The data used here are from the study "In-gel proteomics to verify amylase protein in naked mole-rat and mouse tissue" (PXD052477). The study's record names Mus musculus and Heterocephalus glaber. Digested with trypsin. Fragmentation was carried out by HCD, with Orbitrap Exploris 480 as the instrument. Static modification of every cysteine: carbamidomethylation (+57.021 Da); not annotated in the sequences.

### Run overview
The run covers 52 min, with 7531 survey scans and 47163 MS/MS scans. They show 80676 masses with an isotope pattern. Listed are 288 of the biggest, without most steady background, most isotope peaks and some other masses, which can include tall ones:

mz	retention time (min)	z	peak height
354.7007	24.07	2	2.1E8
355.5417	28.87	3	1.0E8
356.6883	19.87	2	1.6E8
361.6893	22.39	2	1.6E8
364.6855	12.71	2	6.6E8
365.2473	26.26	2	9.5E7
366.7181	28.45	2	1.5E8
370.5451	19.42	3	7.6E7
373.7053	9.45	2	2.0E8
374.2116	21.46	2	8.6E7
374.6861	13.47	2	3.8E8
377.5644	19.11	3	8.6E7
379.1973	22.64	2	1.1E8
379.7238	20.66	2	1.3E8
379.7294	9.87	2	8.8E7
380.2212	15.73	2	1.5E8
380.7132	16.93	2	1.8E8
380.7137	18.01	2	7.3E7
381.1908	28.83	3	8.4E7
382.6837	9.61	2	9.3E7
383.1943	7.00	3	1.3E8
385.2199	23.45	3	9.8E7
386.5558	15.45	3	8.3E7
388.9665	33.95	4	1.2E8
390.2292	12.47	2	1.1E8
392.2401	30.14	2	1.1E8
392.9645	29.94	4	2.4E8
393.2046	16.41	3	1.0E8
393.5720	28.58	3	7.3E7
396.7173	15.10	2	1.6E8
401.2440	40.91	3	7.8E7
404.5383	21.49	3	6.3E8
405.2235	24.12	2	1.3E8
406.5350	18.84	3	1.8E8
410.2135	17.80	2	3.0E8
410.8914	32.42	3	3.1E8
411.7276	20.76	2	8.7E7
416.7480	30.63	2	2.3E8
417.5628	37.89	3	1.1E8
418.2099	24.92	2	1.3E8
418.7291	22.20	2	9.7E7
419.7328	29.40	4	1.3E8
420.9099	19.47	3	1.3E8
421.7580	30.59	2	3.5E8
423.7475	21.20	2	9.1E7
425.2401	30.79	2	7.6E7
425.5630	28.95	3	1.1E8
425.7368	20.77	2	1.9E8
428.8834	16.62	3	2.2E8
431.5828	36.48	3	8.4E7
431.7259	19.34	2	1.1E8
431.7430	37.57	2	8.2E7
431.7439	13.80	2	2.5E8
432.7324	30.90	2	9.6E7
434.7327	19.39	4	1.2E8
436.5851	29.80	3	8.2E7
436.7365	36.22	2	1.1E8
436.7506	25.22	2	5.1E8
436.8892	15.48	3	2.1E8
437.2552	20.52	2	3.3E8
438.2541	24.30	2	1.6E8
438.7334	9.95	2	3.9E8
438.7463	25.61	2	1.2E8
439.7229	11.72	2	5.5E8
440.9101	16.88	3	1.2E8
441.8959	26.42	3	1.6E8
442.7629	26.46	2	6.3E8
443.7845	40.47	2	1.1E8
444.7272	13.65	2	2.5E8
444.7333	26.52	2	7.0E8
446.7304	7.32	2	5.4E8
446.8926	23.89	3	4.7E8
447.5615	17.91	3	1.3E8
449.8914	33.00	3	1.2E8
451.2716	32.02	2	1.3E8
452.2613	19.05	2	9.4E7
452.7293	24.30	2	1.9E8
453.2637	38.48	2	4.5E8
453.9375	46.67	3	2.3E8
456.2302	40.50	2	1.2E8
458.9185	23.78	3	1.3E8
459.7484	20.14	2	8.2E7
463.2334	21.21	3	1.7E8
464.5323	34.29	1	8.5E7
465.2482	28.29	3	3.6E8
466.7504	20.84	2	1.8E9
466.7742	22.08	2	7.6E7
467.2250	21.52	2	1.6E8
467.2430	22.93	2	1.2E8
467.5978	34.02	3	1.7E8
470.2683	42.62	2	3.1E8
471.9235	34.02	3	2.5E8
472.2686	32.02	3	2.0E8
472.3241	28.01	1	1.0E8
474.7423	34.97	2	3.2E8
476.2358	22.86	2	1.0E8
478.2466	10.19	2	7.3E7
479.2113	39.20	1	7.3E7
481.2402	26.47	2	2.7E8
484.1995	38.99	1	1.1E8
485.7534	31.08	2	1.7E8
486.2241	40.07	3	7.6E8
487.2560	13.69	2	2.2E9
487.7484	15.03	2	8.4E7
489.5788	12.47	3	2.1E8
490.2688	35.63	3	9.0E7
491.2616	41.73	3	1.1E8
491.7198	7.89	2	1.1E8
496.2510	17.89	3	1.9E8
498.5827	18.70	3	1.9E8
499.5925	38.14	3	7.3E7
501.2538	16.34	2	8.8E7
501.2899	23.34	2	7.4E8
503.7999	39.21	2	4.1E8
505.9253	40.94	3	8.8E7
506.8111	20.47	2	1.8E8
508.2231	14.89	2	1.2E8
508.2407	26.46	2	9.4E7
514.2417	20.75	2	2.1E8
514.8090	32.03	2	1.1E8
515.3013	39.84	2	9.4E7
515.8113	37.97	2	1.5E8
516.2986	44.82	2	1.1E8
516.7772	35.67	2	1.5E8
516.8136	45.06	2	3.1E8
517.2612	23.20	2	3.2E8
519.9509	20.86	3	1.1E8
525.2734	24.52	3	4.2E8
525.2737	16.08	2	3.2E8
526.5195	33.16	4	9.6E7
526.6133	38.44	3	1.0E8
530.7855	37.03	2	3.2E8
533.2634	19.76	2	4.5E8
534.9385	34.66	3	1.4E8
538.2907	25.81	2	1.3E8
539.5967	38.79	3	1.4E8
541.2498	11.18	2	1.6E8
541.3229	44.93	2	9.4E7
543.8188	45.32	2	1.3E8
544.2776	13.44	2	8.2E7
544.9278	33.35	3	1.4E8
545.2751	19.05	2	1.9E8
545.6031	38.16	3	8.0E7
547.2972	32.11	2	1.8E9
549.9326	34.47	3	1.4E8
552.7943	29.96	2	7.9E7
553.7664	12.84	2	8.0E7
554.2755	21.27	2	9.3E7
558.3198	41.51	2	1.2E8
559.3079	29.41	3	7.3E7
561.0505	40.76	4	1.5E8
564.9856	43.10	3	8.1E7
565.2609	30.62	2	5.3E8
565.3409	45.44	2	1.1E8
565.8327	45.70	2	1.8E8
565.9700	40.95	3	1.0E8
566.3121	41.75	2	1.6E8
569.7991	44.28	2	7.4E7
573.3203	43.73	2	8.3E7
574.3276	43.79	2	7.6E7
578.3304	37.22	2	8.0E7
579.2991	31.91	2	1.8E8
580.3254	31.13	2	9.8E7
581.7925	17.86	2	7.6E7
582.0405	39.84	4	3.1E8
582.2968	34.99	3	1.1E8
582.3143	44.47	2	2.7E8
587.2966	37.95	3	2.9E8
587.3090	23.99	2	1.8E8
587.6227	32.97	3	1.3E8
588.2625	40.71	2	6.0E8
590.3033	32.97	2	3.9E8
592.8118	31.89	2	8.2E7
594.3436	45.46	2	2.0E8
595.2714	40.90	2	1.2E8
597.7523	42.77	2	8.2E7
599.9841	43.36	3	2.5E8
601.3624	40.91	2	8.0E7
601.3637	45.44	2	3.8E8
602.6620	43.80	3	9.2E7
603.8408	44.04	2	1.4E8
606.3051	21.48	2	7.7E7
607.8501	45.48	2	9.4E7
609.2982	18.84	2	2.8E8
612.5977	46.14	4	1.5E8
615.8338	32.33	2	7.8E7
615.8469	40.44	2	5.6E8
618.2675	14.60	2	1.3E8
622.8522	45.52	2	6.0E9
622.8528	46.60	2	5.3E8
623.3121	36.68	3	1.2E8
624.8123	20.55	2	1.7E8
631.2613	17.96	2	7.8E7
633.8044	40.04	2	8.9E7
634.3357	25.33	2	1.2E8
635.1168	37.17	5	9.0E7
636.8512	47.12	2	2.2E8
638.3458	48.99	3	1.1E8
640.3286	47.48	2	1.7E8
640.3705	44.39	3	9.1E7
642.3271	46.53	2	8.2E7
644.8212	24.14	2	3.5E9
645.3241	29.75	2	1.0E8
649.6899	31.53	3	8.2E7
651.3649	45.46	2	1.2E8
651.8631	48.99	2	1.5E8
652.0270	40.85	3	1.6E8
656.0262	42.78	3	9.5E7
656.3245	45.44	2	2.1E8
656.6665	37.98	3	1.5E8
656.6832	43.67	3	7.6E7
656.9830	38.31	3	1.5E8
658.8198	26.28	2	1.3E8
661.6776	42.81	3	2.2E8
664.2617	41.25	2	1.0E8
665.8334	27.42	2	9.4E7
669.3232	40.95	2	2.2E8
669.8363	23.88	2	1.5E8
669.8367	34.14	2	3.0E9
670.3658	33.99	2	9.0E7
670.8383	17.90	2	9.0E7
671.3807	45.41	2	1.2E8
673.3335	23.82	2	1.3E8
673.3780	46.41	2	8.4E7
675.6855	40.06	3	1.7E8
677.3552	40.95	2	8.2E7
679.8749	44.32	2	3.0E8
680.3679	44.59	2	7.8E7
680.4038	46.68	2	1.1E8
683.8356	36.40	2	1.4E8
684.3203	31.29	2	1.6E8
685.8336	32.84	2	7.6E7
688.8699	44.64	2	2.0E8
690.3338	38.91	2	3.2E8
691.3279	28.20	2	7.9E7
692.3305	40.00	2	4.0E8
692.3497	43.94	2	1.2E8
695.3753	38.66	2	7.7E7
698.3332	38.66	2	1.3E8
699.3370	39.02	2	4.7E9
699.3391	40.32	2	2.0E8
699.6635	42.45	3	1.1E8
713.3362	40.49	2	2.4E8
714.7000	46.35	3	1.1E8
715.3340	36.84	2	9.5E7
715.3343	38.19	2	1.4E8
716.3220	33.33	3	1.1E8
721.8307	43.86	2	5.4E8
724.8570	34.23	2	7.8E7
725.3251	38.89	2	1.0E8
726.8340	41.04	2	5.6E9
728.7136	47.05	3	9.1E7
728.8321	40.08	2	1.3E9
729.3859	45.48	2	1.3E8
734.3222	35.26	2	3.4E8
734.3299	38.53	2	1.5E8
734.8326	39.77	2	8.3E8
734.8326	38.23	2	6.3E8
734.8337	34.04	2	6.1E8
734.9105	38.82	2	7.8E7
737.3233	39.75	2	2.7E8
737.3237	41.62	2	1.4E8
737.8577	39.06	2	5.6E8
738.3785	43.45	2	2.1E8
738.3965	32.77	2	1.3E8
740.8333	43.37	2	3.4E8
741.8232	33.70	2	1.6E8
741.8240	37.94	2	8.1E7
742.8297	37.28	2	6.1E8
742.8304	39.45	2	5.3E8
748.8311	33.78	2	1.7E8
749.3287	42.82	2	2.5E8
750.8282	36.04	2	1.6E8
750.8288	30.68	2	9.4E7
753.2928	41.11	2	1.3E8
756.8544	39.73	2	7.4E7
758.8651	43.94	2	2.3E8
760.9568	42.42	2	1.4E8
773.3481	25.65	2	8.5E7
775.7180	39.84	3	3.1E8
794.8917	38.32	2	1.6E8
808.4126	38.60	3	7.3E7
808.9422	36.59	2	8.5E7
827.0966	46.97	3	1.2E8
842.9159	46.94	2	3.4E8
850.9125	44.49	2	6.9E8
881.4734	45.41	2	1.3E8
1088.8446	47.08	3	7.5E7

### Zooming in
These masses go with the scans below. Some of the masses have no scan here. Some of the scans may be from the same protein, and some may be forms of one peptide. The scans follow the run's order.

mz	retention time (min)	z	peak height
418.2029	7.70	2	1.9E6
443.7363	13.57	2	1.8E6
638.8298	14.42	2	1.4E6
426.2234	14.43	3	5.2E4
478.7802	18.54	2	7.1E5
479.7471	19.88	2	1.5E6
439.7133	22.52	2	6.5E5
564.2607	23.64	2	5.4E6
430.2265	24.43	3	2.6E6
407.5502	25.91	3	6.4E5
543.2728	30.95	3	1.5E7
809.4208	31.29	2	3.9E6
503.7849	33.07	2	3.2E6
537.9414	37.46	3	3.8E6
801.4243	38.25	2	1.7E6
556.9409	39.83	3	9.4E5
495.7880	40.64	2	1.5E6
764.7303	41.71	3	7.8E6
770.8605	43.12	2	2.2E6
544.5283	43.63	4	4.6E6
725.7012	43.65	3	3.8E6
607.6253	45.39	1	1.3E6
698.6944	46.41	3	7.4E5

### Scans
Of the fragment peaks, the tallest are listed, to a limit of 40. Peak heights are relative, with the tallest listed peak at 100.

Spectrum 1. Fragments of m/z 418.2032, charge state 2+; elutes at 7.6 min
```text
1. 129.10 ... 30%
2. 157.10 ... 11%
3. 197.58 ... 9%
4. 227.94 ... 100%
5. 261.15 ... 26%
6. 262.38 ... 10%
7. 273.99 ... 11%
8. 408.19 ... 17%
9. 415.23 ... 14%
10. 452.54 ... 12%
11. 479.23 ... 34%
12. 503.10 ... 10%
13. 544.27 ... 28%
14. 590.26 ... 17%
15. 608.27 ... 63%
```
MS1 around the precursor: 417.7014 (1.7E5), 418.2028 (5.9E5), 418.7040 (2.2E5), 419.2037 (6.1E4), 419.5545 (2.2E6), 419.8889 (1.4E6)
First choice: AGVEAM[+15.9949]NK (confidence 0.99)
Annotated peaks:
261.15  y2+ +NK
408.19  y3+ +M[+15.9949]
479.23  y4+ +A
608.27  y5+ +E
129.10  y1-H2O+
415.23  y4-CH4SO+
544.27  y5-CH4SO+
590.26  y5-H2O+

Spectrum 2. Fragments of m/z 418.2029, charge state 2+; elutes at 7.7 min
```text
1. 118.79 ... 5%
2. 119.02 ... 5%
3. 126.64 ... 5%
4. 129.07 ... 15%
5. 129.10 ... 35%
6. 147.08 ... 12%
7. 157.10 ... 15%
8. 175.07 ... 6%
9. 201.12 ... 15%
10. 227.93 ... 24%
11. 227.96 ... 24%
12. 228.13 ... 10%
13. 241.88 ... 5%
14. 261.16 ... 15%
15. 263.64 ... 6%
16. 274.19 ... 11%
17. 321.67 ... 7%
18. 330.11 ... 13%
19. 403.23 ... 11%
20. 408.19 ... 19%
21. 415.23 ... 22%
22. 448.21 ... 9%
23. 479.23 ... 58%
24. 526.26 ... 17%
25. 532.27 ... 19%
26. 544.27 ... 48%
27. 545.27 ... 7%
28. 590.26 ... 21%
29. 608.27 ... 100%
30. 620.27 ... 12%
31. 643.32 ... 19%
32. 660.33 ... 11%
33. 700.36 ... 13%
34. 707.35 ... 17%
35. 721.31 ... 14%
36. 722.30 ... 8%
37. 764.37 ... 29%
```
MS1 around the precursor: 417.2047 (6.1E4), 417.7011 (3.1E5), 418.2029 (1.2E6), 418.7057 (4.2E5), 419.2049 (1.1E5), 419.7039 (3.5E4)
Same precursor as scan 1 and at about the same time. The peaks in common include that scan's y2+, y3+, y4+ and y5+.
First choice: AGVEAM[+15.9949]NK (confidence 0.99)
Annotated peaks:
261.16  y2+ +NK
408.19  y3+ +M[+15.9949]
479.23  y4+ +A
608.27  y5+ +E
707.35  y6+ +V
764.37  y7+ +G
129.07  b2+ +AG
228.13  b3+ +V
129.10  y1-H2O+
415.23  y4-CH4SO+
544.27  y5-CH4SO+
590.26  y5-H2O+
700.36  y7-CH4SO+
157.10  int GV

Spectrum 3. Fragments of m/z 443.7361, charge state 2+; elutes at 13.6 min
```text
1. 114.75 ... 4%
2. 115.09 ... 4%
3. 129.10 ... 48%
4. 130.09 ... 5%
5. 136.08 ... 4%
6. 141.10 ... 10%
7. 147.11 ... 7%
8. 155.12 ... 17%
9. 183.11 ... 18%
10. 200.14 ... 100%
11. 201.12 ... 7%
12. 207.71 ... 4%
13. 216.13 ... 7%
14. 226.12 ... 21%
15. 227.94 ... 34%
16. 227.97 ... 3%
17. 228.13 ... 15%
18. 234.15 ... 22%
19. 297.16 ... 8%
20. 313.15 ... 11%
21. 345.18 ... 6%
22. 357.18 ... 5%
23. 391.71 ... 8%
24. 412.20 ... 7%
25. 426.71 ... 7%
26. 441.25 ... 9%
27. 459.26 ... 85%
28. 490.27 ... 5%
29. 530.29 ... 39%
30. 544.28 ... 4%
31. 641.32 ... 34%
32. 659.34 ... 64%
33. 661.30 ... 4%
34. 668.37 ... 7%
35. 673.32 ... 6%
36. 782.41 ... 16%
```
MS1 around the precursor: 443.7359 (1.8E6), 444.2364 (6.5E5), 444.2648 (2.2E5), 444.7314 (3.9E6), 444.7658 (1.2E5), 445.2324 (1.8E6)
First choice: NIEAPQSK (confidence 0.99)
Annotated peaks:
147.11  y1+ +K
234.15  y2+ +S
459.26  y4+ +PQ
530.29  y5+ +A
659.34  y6+ +E
228.13  b2+ +NI
357.18  b3+ +E
129.10  y1-H2O+
130.09  y1-NH3+
216.13  y2-H2O+
345.18  y3-NH3+
441.25  y4-H2O+
641.32  y6-H2O+
200.14  a2+
226.12  int PQ
297.16  int APQ
313.15  int PQS

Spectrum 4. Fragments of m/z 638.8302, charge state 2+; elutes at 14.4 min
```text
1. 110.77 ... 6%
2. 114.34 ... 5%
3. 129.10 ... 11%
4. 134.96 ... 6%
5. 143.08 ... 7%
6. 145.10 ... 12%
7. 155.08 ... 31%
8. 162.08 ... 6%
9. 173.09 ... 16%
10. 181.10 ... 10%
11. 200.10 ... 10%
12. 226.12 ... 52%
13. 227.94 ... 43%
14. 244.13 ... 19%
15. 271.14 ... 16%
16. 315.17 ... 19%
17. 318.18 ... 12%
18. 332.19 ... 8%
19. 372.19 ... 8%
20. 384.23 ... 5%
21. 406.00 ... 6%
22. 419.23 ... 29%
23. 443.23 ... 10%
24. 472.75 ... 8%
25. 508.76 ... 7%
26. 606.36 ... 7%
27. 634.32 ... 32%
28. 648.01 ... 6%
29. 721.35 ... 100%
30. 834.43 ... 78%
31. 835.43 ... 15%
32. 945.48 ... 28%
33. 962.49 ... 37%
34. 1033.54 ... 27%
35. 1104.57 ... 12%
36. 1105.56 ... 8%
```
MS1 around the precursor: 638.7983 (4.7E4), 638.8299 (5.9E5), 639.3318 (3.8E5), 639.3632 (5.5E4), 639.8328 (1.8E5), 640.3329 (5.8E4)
First choice: ATAAQISSQTGNK (confidence 0.99)
Annotated peaks:
318.18  y3+ +GNK
419.23  y4+ +T
634.32  y6+ +SQ
721.35  y7+ +S
834.43  y8+ +I
962.49  y9+ +Q
1033.54  y10+ +A
1104.57  y11+ +A
173.09  b2+ +AT
244.13  b3+ +A
315.17  b4+ +A
443.23  b5+ +Q
129.10  y1-H2O+
945.48  y9-NH3+
472.75  y9-H2O++
155.08  b2-H2O+
226.12  b3-H2O+
145.10  a2+
143.08  int AA
200.10  int AQ
271.14  int AAQ
372.19  int TAAQ
384.23  int AAQI

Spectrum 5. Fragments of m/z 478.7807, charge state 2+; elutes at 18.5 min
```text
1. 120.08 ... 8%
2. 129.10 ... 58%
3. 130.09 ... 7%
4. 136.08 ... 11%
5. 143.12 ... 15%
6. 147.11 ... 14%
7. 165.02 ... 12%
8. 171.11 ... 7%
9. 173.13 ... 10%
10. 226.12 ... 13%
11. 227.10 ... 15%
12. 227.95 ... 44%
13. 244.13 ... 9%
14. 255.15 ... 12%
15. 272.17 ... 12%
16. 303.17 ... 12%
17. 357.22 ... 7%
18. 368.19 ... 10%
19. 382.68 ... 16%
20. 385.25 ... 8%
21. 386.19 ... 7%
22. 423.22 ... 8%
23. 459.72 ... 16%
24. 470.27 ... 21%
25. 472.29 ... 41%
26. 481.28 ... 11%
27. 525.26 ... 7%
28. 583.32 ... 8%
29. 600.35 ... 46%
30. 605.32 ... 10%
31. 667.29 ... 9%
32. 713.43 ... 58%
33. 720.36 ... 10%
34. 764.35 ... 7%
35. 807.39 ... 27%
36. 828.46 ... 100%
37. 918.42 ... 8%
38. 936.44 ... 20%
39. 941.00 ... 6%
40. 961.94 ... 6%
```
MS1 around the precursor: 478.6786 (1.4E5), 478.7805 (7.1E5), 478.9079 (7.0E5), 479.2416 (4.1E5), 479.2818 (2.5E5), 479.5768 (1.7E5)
First choice: KDIQSLPR (confidence 0.99)
Annotated peaks:
272.17  y2+ +PR
472.29  y4+ +SL
600.35  y5+ +Q
713.43  y6+ +I
828.46  y7+ +D
244.13  b2+ +KD
357.22  b3+ +I
255.15  y2-NH3+
583.32  y5-NH3+
226.12  b2-H2O+
227.10  b2-NH3+
470.27  precursor-NH3++

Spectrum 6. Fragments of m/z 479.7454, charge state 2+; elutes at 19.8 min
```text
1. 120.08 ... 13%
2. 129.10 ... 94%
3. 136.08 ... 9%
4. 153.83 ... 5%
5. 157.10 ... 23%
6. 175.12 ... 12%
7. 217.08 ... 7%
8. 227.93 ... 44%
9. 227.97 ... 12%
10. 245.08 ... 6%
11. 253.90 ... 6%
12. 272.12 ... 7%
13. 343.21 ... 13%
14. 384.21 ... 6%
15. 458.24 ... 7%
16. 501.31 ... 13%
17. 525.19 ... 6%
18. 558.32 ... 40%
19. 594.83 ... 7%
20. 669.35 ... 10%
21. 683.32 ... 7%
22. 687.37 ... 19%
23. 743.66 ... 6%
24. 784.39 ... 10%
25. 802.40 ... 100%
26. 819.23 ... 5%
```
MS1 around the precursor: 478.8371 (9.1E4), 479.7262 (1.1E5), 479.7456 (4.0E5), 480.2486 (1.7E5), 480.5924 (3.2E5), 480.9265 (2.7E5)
First choice: GVDEGPSGLK (confidence 0.85)
Annotated peaks:
501.31  y5+
558.32  y6+ +G
687.37  y7+ +E
802.40  y8+ +D
157.10  b2+ +GV
272.12  b3+ +D
669.35  y7-H2O+
784.39  y8-H2O+
129.10  a2+
217.08  int DE-CO
245.08  int DE

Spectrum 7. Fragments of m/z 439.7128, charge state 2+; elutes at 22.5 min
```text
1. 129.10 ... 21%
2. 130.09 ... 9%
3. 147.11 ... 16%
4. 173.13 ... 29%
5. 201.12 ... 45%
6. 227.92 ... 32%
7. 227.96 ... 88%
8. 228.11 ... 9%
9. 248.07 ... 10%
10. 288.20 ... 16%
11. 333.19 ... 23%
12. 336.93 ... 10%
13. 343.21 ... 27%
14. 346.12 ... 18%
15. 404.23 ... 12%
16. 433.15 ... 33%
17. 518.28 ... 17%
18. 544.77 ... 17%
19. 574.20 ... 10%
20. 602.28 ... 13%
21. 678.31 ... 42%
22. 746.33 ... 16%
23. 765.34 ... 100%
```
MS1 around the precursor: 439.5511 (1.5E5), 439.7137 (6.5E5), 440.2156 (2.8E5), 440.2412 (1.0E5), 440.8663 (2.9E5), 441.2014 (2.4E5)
First choice: LSCNAWK (confidence 0.99)
Annotated peaks:
147.11  y1+ +K
333.19  y2+ +W
404.23  y3+ +A
518.28  y4+ +N
678.31  y5+ +C
765.34  y6+ +S
201.12  b2+ +LS
129.10  y1-H2O+
130.09  y1-NH3+
173.13  a2+
248.07  int SC
346.12  int CNA
433.15  int SCNA

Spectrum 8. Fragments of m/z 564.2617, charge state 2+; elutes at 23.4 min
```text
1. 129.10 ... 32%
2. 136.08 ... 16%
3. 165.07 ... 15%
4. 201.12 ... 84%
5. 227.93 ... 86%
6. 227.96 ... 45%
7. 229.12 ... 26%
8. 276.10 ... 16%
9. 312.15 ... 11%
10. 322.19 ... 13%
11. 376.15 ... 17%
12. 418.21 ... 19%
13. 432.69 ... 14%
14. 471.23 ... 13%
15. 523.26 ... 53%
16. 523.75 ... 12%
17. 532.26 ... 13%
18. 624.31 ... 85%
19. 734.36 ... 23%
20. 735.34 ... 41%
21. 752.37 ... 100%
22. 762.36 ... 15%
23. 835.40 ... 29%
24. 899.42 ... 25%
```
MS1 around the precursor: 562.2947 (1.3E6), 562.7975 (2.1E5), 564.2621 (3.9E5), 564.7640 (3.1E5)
First choice: DLM[+15.9949]QTSNFR (confidence 0.99)
Annotated peaks:
322.19  y2+ +FR
523.26  y4+ +SN
624.31  y5+ +T
752.37  y6+ +Q
229.12  b2+ +DL
376.15  b3+ +M[+15.9949]
734.36  y6-H2O+
735.34  y6-NH3+
835.40  y7-CH4SO+
312.15  b3-CH4SO+
201.12  a2+
532.26  precursor-CH4SO++
276.10  int M[+15.9949]Q

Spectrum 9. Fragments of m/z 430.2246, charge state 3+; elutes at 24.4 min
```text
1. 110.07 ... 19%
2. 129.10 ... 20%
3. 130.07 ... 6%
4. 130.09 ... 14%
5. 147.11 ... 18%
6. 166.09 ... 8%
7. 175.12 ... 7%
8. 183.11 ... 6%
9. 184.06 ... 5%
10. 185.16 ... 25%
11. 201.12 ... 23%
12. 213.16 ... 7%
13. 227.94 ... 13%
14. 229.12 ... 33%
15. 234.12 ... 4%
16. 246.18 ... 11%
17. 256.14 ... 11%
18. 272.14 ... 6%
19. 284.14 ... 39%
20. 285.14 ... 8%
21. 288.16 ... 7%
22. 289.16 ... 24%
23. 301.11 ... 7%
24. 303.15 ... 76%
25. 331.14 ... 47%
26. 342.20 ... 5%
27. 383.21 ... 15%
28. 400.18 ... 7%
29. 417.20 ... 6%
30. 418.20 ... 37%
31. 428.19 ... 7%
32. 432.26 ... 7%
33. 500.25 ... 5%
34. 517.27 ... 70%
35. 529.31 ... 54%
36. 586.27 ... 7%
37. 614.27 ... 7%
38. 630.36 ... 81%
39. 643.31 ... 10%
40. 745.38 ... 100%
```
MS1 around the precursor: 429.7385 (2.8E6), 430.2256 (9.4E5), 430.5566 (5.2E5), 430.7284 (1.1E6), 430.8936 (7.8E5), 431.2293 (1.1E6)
First choice: unassigned
Seems to contain ions of: IDIVENR (2+), giving y1+ 175.12, b2+ 229.12, y2+ 289.16, b3+ 342.20, y3+ 418.20, y4+ 517.27, y5+ 630.36, y6+ 745.38

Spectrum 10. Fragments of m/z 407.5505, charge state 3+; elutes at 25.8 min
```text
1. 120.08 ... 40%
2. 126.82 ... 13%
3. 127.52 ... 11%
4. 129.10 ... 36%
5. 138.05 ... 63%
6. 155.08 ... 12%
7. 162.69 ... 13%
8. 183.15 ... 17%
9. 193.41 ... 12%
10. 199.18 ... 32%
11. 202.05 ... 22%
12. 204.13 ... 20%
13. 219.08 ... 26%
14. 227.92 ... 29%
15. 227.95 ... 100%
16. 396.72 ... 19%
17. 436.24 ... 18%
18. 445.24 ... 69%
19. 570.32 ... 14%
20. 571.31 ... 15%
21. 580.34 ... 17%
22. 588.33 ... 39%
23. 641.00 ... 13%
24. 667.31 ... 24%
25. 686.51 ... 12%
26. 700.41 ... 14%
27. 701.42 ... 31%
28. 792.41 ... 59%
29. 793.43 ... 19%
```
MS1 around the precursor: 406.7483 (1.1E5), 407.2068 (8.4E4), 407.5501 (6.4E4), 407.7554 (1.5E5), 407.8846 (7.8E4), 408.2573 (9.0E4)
First choice: AM[+15.9949]LPPDTFKGK (confidence 0.99)
Annotated peaks:
204.13  y2+ +GK
580.34  y5+ +TFK
792.41  y7+ +PD
396.72  y7++
445.24  y8++ +P
219.08  b2+ +AM[+15.9949]
129.10  y1-H2O+
436.24  y8-H2O++
155.08  b2-CH4SO+
120.08  immonium F

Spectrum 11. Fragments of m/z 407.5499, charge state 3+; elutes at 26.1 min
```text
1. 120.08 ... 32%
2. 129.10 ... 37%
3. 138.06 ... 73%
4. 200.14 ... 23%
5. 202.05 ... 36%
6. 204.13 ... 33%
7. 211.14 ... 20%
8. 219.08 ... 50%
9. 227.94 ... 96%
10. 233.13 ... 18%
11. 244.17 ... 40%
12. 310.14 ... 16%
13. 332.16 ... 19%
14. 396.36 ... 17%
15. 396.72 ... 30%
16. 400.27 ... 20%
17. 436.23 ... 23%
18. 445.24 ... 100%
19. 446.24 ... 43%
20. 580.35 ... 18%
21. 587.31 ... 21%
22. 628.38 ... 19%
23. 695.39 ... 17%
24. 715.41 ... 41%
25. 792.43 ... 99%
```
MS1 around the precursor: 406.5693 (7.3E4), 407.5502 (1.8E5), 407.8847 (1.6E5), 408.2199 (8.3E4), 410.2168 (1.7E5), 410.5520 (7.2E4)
The same precursor as scan 10 and at about the same time. The peaks in common include scan 10's b2+, y2+, y5+, y7+, y7++ and y8++.
First choice: AM[+15.9949]LPPDTFKGK (confidence 0.99)
Annotated peaks:
204.13  y2+ +GK
580.35  y5+ +TFK
792.43  y7+ +PD
396.72  y7++
445.24  y8++ +P
219.08  b2+ +AM[+15.9949]
332.16  b3+ +L
129.10  y1-H2O+
436.23  y8-H2O++
211.14  int LP
310.14  int PPD
120.08  immonium F

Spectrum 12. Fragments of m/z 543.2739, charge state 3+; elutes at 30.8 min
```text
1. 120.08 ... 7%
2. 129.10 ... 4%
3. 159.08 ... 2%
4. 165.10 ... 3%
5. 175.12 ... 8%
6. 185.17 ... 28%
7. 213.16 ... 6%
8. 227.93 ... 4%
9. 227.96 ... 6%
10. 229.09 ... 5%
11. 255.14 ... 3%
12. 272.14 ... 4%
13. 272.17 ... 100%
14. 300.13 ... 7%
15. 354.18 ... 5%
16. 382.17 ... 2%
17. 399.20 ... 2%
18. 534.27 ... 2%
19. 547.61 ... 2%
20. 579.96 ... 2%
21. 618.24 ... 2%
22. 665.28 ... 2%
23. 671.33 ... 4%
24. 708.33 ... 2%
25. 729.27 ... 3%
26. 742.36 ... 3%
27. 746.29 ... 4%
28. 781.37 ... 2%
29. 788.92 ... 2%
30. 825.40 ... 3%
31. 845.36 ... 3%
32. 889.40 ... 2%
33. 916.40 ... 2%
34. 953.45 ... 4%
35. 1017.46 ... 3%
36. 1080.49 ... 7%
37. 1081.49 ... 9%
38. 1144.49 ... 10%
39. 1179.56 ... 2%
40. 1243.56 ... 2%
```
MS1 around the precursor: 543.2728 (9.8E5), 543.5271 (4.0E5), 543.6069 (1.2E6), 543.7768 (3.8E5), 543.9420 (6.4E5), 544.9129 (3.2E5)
First choice: IVGGNAVQM[+15.9949]AHFDPR (confidence 0.99)
Annotated peaks:
175.12  y1+ +R
272.17  y2+ +P
534.27  y4+ +FD
671.33  y5+ +H
742.36  y6+ +A
889.40  y7+ +M[+15.9949]
1017.46  y8+ +Q
708.33  y13++
213.16  b2+ +IV
255.14  y2-NH3+
825.40  y7-CH4SO+
953.45  y8-CH4SO+
185.17  a2+
229.09  int GGN
300.13  int GGNA
120.08  immonium F

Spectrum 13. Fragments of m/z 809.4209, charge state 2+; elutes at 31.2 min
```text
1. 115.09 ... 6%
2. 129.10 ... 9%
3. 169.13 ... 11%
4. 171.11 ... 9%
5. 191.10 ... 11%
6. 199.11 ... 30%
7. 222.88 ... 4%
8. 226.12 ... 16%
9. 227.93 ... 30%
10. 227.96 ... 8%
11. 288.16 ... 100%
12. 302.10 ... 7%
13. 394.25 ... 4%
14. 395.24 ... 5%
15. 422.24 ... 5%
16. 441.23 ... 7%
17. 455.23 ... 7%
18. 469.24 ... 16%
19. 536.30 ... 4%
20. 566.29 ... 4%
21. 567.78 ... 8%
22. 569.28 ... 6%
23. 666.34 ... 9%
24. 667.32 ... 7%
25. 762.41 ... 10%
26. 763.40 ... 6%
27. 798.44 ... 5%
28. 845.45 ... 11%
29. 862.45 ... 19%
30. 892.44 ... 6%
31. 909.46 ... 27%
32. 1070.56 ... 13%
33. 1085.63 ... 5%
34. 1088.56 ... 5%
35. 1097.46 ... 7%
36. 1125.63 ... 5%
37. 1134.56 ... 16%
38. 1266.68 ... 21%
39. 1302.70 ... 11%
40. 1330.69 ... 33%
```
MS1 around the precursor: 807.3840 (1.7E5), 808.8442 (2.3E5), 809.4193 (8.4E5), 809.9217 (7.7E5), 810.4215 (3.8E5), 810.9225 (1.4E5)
First choice: GGKPEPPVM[+15.9949]PQPVPTA (confidence 0.90)
Annotated peaks:
191.10  y2+ +TA
288.16  y3+ +P
469.24  b5+
566.29  b6+ +P
762.41  b8+ +PV
909.46  b9+ +M[+15.9949]
455.23  b9++
1134.56  b11+ +PQ
567.78  b11++
1330.69  b13+ +PV
226.12  b3-NH3+
845.45  b9-CH4SO+
892.44  b9-NH3+
1070.56  b11-CH4SO+
1266.68  b13-CH4SO+
171.11  int PT-CO
199.11  int PT
422.24  int PQPV
569.28  int PVM[+15.9949]PQ

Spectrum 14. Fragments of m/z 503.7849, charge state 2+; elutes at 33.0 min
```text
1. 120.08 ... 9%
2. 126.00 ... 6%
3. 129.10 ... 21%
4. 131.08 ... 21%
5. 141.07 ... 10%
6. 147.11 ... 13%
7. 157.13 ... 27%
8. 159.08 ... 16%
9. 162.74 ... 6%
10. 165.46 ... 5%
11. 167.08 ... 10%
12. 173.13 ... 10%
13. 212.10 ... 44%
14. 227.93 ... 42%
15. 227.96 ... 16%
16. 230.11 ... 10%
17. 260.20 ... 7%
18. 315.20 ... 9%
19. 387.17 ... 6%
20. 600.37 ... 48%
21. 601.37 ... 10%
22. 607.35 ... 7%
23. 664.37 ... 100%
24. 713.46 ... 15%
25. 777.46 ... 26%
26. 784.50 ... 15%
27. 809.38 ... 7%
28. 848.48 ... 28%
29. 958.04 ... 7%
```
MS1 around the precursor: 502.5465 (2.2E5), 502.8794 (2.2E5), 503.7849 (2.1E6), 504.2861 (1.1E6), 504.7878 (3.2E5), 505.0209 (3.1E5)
First choice: ASAIGM[+15.9949]SLIK (confidence 0.99)
Annotated peaks:
147.11  y1+ +K
260.20  y2+ +I
607.35  y5+ +M[+15.9949]SL
664.37  y6+ +G
777.46  y7+ +I
848.48  y8+ +A
159.08  b2+ +AS
230.11  b3+ +A
129.10  y1-H2O+
600.37  y6-CH4SO+
713.46  y7-CH4SO+
784.50  y8-CH4SO+
141.07  b2-H2O+
212.10  b3-H2O+
131.08  a2+

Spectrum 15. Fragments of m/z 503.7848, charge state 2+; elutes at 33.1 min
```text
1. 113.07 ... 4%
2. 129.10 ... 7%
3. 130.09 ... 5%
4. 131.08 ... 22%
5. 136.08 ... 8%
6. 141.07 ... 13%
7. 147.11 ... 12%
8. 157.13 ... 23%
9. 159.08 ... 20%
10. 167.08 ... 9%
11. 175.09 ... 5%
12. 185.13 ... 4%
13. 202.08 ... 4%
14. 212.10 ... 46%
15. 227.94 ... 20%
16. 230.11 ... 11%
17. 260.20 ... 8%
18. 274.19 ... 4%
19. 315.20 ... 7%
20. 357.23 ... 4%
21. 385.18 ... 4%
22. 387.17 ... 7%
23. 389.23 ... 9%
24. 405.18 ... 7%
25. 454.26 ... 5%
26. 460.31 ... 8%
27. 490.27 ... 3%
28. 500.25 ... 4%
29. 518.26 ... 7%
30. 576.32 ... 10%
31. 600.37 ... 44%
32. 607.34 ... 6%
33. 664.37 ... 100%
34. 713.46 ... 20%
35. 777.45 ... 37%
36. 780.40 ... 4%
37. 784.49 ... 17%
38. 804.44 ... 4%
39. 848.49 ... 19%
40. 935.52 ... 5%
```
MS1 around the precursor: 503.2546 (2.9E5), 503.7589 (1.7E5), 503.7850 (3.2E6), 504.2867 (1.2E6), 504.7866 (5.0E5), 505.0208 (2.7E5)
The same precursor as scan 14 and at about the same time. The peaks in common include that scan's b2+, b3+, y1+, y2+, y5+, y6+, y7+ and y8+.
First choice: ASAIGM[+15.9949]SLIK (confidence 0.99)
Annotated peaks:
147.11  y1+ +K
260.20  y2+ +I
460.31  y4+ +SL
607.34  y5+ +M[+15.9949]
664.37  y6+ +G
777.45  y7+ +I
389.23  y7++
848.49  y8+ +A
935.52  y9+ +S
159.08  b2+ +AS
230.11  b3+ +A
129.10  y1-H2O+
130.09  y1-NH3+
600.37  y6-CH4SO+
713.46  y7-CH4SO+
784.49  y8-CH4SO+
141.07  b2-H2O+
212.10  b3-H2O+
131.08  a2+
157.13  int AI-CO
185.13  int AI
405.18  int IGM[+15.9949]S

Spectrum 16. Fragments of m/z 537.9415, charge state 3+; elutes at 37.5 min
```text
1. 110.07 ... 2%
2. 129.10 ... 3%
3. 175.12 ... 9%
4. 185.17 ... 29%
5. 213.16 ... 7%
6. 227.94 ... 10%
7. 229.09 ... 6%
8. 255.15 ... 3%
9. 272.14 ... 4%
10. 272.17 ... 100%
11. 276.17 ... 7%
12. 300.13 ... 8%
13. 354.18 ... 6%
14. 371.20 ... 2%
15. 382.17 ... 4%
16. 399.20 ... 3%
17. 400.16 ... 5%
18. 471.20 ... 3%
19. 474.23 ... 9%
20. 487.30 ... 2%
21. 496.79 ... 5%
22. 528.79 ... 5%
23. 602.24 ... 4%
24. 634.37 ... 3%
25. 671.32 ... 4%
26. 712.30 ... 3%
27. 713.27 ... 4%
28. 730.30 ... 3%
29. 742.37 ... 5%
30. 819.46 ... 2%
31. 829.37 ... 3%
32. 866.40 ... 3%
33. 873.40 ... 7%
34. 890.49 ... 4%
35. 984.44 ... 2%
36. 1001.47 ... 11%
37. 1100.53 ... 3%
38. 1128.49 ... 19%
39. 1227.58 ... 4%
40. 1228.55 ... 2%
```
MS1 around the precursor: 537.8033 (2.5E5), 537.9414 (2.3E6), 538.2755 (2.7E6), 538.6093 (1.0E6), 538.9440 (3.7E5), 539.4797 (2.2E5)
Against scan 12, the neutral mass is about 16.00 Da lighter. The peaks in common include that scan's b2+, y1+, y2+, y5+ and y6+. Shifted by that mass: that scan's y7+ to 873.40, y8+ to 1001.47.
First choice: IVGGNAVQMAHFDPR (confidence 0.99)
Annotated peaks:
175.12  y1+ +R
272.17  y2+ +P
671.32  y5+ +HFD
742.37  y6+ +A
873.40  y7+ +M
1001.47  y8+ +Q
1100.53  y9+ +V
213.16  b2+ +IV
255.15  y2-NH3+
984.44  y8-NH3+
185.17  a2+
229.09  int GGN
300.13  int GGNA
400.16  int HFD
471.20  int AHFD
110.07  immonium H

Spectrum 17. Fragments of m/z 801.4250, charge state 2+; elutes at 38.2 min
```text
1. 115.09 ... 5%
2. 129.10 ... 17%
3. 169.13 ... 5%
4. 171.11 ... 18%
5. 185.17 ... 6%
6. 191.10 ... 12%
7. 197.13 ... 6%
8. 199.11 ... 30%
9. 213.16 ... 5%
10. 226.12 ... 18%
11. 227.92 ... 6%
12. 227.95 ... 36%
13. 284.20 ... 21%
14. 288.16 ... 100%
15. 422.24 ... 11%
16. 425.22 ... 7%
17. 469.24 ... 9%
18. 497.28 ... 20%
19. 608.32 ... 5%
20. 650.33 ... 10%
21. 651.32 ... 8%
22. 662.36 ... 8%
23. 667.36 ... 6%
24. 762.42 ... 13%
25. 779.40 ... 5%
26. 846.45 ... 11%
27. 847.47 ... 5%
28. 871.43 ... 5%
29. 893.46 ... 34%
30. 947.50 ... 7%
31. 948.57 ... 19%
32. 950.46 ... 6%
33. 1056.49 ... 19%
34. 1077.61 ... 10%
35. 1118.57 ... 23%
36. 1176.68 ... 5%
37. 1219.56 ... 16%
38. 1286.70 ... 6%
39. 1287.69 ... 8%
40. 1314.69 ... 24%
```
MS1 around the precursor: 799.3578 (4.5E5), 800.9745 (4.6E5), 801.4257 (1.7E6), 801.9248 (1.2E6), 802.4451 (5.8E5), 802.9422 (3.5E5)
Compared with scan 13, this peptide measures about 15.99 Da lighter. Shared peaks include scan 13's b5+, b8+, y2+ and y3+. Shifted by that mass: scan 13's b9+ to 893.46, b11+ to 1118.57, b13+ to 1314.69.
First choice: GGKPEPPVMPQPVPTA (confidence 0.90)
Annotated peaks:
191.10  y2+ +TA
288.16  y3+ +P
469.24  b5+
762.42  b8+ +PPV
893.46  b9+ +M
1118.57  b11+ +PQ
608.32  b12++ +P
1314.69  b13+ +V
226.12  b3-NH3+
169.13  int PV-CO
197.13  int PV
199.11  int PT
422.24  int PQPV
425.22  int PPVM
650.33  int PPVMPQ
Likely co-fragmented peptide: VALVYGQMNEPPGAR (2+), giving b2+ 171.11, b3+ 284.20, y5+ 497.28, y10+ 1056.49, y11+ 1219.56

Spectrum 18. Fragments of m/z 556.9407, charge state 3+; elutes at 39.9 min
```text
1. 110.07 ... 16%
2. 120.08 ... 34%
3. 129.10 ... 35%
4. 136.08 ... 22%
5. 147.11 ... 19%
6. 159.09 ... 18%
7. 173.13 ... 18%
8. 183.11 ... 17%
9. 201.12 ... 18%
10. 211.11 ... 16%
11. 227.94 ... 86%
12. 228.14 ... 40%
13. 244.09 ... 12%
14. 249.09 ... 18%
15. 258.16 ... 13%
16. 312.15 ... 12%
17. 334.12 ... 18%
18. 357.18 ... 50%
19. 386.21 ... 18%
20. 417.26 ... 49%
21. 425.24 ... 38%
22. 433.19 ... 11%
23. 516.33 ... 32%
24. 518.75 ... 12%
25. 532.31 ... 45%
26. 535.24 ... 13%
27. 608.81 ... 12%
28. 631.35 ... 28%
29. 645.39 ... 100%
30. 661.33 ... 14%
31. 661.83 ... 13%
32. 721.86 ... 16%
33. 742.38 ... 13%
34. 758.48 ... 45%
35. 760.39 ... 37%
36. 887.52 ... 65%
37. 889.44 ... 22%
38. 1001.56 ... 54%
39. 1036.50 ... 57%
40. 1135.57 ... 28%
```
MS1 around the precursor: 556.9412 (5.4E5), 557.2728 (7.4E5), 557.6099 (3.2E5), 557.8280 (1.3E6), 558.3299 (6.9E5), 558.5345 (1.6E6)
First choice: VTM[+15.9949]WVFEEDVGGRK (confidence 0.99)
Annotated peaks:
147.11  y1+ +K
417.26  y4+ +GGR
516.33  y5+ +V
631.35  y6+ +D
760.39  y7+ +E
889.44  y8+ +E
1036.50  y9+ +F
518.75  y9++
1135.57  y10+ +V
661.33  y11++ +W
201.12  b2+ +VT
129.10  y1-H2O+
742.38  y7-H2O+
183.11  b2-H2O+
173.13  a2+
433.19  int M[+15.9949]WV
120.08  immonium F
159.09  immonium W
Likely co-fragmented peptide: INEILSNALK (2+), giving b2+ 228.14, b3+ 357.18, y5+ 532.31, y6+ 645.39, y7+ 758.48, y8+ 887.52, y9+ 1001.56

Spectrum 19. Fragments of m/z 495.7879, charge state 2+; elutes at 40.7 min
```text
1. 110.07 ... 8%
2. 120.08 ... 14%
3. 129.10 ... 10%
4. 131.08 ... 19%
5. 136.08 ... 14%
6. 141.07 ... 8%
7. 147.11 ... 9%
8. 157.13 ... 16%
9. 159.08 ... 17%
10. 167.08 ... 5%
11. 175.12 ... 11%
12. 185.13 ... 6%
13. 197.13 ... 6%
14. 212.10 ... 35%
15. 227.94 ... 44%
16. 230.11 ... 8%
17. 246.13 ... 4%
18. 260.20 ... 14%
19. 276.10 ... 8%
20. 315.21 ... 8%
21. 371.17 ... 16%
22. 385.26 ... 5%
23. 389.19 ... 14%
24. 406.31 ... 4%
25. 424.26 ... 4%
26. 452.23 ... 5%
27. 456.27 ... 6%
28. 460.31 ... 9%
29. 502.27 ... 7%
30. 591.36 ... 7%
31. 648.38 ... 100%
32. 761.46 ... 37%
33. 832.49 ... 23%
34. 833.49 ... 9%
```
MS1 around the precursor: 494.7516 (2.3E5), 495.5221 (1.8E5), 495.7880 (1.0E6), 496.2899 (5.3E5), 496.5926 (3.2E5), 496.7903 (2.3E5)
Against scan 15, this peptide measures about 15.99 Da lighter. Recurring here: that scan's b2+, b3+, y1+, y2+ and y4+. Moved by the same mass: scan 15's y5+ to 591.36, y6+ to 648.38, y7+ to 761.46, y8+ to 832.49.
First choice: ASAIGMSLIK (confidence 0.99)
Annotated peaks:
147.11  y1+ +K
260.20  y2+ +I
460.31  y4+ +SL
591.36  y5+ +M
648.38  y6+ +G
761.46  y7+ +I
832.49  y8+ +A
159.08  b2+ +AS
230.11  b3+ +A
129.10  y1-H2O+
141.07  b2-H2O+
212.10  b3-H2O+
131.08  a2+
157.13  int AI-CO
185.13  int AI
276.10  int GMS
389.19  int IGMS

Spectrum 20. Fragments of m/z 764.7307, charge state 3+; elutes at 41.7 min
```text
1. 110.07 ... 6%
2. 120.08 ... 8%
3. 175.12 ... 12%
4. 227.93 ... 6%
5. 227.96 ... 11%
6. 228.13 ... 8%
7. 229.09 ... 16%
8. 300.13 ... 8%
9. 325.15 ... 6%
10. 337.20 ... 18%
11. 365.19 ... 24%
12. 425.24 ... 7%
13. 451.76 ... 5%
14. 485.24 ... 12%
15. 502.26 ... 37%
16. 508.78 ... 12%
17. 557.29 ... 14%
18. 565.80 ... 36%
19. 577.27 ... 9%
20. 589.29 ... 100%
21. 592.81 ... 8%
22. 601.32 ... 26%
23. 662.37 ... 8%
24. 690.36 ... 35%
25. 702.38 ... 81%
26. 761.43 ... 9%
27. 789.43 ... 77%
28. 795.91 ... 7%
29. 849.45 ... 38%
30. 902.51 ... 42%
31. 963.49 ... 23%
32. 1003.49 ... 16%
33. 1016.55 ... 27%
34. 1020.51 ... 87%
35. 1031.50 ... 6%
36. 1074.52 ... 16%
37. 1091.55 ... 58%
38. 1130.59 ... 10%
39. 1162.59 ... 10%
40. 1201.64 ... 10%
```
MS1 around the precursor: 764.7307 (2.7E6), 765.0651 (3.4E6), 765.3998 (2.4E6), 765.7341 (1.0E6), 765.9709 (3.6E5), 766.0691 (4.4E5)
First choice: VAGHPDIVINNAAGNFISPTER (confidence 0.99)
Annotated peaks:
175.12  y1+ +R
502.26  y4+ +PTE
589.29  y5+ +S
702.38  y6+ +I
849.45  y7+ +F
963.49  y8+ +N
1020.51  y9+ +G
1091.55  y10+ +A
1162.59  y11+ +A
228.13  b3+ +VAG
365.19  b4+ +H
577.27  b6+ +PD
690.36  b7+ +I
789.43  b8+ +V
902.51  b9+ +I
451.76  b9++
1016.55  b10+ +N
508.78  b10++
1130.59  b11+ +N
565.80  b11++
1201.64  b12+ +A
601.32  b12++
795.91  b16++
485.24  y4-NH3+
1003.49  y9-NH3+
1074.52  y10-NH3+
557.29  b11-NH3++
592.81  b12-NH3++
337.20  a4+
662.37  a7+
761.43  a8+
229.09  int NN
300.13  int NNA
425.24  int PDIV
110.07  immonium H
120.08  immonium F

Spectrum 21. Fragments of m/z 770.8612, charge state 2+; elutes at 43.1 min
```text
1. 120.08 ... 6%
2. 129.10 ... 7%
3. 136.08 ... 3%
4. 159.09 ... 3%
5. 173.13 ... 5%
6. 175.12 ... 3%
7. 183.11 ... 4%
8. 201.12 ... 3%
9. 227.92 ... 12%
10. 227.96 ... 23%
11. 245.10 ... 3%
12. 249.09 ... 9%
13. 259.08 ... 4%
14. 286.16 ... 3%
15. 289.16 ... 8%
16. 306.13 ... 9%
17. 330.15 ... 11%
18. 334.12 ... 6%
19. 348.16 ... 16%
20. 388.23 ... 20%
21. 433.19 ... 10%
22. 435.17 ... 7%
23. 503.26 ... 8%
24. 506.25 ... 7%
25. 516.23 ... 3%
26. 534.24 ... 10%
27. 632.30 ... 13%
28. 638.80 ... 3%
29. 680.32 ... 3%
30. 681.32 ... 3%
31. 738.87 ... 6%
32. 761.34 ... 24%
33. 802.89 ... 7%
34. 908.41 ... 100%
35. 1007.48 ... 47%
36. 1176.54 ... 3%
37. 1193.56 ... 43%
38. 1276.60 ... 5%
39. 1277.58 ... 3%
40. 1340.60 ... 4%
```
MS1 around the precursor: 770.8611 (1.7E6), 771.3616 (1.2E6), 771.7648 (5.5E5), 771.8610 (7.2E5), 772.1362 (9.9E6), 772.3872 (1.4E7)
Against scan 18, this peptide measures about 128.09 Da lighter. Shared peaks include that scan's b2+. Shifted by that mass: scan 18's y4+ to 289.16 (y3+ here), y5+ to 388.23 (y4+ here), y6+ to 503.26 (y5+ here), y7+ to 632.30 (y6+ here), y8+ to 761.34 (y7+ here).
First choice: VTM[+15.9949]WVFEEDVGGR (confidence 0.99)
Annotated peaks:
175.12  y1+ +R
289.16  y3+ +GG
388.23  y4+ +V
503.26  y5+ +D
632.30  y6+ +E
761.34  y7+ +E
908.41  y8+ +F
1007.48  y9+ +V
1193.56  y10+ +W
1340.60  y11+ +M[+15.9949]
201.12  b2+ +VT
348.16  b3+ +M[+15.9949]
534.24  b4+ +W
1176.54  y10-NH3+
1276.60  y11-CH4SO+
183.11  b2-H2O+
330.15  b3-H2O+
516.23  b4-H2O+
173.13  a2+
506.25  a4+
249.09  int TM[+15.9949]
286.16  int WV
306.13  int M[+15.9949]W-CO
334.12  int M[+15.9949]W
433.19  int M[+15.9949]WV
435.17  int TM[+15.9949]W
120.08  immonium F
159.09  immonium W

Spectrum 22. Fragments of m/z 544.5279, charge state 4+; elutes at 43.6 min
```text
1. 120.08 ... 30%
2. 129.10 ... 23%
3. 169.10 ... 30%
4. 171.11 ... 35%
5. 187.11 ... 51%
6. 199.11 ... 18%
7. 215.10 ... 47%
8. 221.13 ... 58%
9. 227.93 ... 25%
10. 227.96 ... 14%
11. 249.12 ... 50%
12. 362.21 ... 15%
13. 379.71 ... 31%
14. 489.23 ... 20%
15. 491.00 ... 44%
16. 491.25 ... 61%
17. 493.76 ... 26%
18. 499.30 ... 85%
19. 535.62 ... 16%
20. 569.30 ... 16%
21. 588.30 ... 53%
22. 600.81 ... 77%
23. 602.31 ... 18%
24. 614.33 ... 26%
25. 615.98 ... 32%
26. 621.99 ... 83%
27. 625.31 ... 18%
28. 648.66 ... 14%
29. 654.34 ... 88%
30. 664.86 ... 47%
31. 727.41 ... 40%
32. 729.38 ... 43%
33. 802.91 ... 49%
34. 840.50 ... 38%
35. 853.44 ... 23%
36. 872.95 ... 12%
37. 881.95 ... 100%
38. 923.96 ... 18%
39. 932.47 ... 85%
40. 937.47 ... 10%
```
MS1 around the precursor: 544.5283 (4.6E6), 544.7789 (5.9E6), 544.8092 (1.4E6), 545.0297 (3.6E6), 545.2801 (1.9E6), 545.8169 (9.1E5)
First choice: VDPTGTFEKDVIDRLPCGR (confidence 0.99)
Annotated peaks:
489.23  y4+
602.31  y5+ +L
379.71  y6++ +R
493.76  y8++ +ID
600.81  y10++ +DV
664.86  y11++ +K
729.38  y12++ +E
802.91  y13++ +F
535.62  y13+++
853.44  y14++ +T
569.30  y14+++
881.95  y15++ +G
588.30  y15+++
932.47  y16++ +T
621.99  y16+++
654.34  y17+++ +P
491.00  y17++++
215.10  b2+ +VD
648.66  b17+++
872.95  y15-H2O++
923.96  y16-NH3++
187.11  a2+
171.11  int PT-CO
199.11  int PT
221.13  int TF-CO
249.12  int TF
120.08  immonium F
491.25  y17++++ M+1

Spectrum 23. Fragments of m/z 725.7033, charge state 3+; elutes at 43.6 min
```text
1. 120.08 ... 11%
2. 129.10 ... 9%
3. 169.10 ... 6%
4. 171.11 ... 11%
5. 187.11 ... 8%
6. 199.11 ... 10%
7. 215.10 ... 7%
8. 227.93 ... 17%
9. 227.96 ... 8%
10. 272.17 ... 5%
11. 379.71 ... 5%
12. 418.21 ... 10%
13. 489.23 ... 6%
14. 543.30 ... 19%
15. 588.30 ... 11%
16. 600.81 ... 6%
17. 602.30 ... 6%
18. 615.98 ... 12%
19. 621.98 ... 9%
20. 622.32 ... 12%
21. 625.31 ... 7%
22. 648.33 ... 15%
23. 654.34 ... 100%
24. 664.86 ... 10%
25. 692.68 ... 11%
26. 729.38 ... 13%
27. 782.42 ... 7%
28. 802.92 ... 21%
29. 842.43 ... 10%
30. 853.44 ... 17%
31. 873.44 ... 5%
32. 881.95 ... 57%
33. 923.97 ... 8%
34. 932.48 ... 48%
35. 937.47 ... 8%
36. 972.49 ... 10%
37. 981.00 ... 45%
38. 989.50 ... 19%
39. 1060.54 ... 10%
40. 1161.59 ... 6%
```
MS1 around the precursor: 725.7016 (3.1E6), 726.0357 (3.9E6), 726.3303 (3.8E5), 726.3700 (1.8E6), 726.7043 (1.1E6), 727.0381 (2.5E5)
The same neutral mass as scan 22, at another charge and at about the same time. Recurring here: scan 22's y11++, y12++, y13++, y14++, y15++, y16++, y16+++ and y17+++.
First choice: VDPTGTFEKDVIDRLPCGR (confidence 0.99)
Annotated peaks:
489.23  y4+
602.30  y5+ +L
379.71  y6++ +R
873.44  y7+ +D
543.30  y9++ +VI
600.81  y10++ +D
664.86  y11++ +K
729.38  y12++ +E
802.92  y13++ +F
853.44  y14++ +T
881.95  y15++ +G
932.48  y16++ +T
621.98  y16+++
981.00  y17++ +P
654.34  y17+++
692.68  y18+++ +D
215.10  b2+ +VD
972.49  b17++
923.97  y16-NH3++
187.11  a2+
171.11  int PT-CO
199.11  int PT
120.08  immonium F
622.32  y16+++ M+1

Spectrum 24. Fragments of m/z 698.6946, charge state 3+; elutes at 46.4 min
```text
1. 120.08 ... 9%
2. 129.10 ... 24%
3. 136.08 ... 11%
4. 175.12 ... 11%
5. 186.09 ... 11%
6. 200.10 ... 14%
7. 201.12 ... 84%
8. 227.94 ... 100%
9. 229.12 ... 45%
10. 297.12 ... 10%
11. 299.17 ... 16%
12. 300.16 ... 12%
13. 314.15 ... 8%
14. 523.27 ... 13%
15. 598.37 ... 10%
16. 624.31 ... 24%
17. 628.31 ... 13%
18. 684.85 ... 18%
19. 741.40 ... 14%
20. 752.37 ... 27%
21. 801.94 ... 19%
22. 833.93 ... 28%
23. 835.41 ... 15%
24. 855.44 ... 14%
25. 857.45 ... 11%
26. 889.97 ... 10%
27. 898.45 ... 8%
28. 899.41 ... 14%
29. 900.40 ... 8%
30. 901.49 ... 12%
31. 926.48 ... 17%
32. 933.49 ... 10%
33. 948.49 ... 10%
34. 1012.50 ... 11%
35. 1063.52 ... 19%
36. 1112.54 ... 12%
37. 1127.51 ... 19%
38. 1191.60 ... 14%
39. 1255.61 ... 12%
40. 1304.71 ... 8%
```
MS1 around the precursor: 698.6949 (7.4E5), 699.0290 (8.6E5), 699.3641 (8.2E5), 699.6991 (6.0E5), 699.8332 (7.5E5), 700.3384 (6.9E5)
Against scan 8, the neutral mass is about 966.55 Da heavier. Recurring here: scan 8's b2+, y4+, y5+ and y6+.
First choice: DLAQGQLLKDLM[+15.9949]QTSNFR (confidence 0.99)
Annotated peaks:
175.12  y1+ +R
523.27  y4+ +SNF
624.31  y5+ +T
752.37  y6+ +Q
899.41  y7+ +M[+15.9949]
1012.50  y8+ +L
1127.51  y9+ +D
1255.61  y10+ +K
628.31  y10++
684.85  y11++ +L
741.40  y12++ +L
833.93  y14++ +GQ
933.49  y16++ +AQ
229.12  b2+ +DL
300.16  b3+ +A
948.49  y8-CH4SO+
1063.52  y9-CH4SO+
801.94  y14-CH4SO++
901.49  y16-CH4SO++
201.12  a2+
186.09  int QG
200.10  int AQ
299.17  int GQL
314.15  int QGQ
120.08  immonium F

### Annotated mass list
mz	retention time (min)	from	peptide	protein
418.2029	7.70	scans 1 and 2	AGVEAM[+15.9949]NK	DECR1
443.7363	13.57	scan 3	NIEAPQSK	DECR1
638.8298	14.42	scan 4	ATAAQISSQTGNK	DECR1
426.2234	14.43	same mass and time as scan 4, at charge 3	ATAAQISSQTGNK	DECR1
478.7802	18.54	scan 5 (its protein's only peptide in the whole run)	KDIQSLPR	Ehd1 (rests on one peptide)
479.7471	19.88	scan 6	GVDEGPSGLK	GPD1
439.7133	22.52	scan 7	LSCNAWK	DECR1
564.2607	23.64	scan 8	DLM[+15.9949]QTSNFR	GPD1
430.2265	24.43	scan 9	unknown	-
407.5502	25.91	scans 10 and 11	AM[+15.9949]LPPDTFKGK	DECR1
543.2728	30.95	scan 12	IVGGNAVQM[+15.9949]AHFDPR	GPD1
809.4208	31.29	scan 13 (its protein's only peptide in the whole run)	GGKPEPPVM[+15.9949]PQPVPTA	RPS3 (rests on one peptide)
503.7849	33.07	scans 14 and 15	ASAIGM[+15.9949]SLIK	GPD1
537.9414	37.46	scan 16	IVGGNAVQMAHFDPR	GPD1
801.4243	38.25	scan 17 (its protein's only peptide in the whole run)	GGKPEPPVMPQPVPTA	RPS3 (rests on one peptide)
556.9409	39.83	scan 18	VTM[+15.9949]WVFEEDVGGRK	GPD1
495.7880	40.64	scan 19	ASAIGMSLIK	GPD1
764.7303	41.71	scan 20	VAGHPDIVINNAAGNFISPTER	DECR1
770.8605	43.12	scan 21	VTM[+15.9949]WVFEEDVGGR	GPD1
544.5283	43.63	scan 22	VDPTGTFEKDVIDRLPCGR	DECR1
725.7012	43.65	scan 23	VDPTGTFEKDVIDRLPCGR	DECR1
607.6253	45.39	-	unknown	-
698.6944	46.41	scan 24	DLAQGQLLKDLM[+15.9949]QTSNFR	GPD1

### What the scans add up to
- Scans 1, 2, 3, 4, 7, 10, 11, 20, 22 and 23: 7 peptides of 2,4-dienoyl-CoA reductase [(3E)-enoyl-CoA-producing], mitochondrial (DECR1, A0A0P6JLS9, Heterocephalus glaber). These scans cover residues 35-42, 50-60, 98-110, 134-162, 215-222 and 252-270 of its 335 residues.
- Scans 6, 8, 12, 14, 15, 16, 18, 19, 21 and 24: 7 peptides of Glycerol-3-phosphate dehydrogenase [NAD(+)] (GPD1, G5AU03, Heterocephalus glaber). These scans cover residues 21-49, 111-130 and 170-187 of its 349 residues.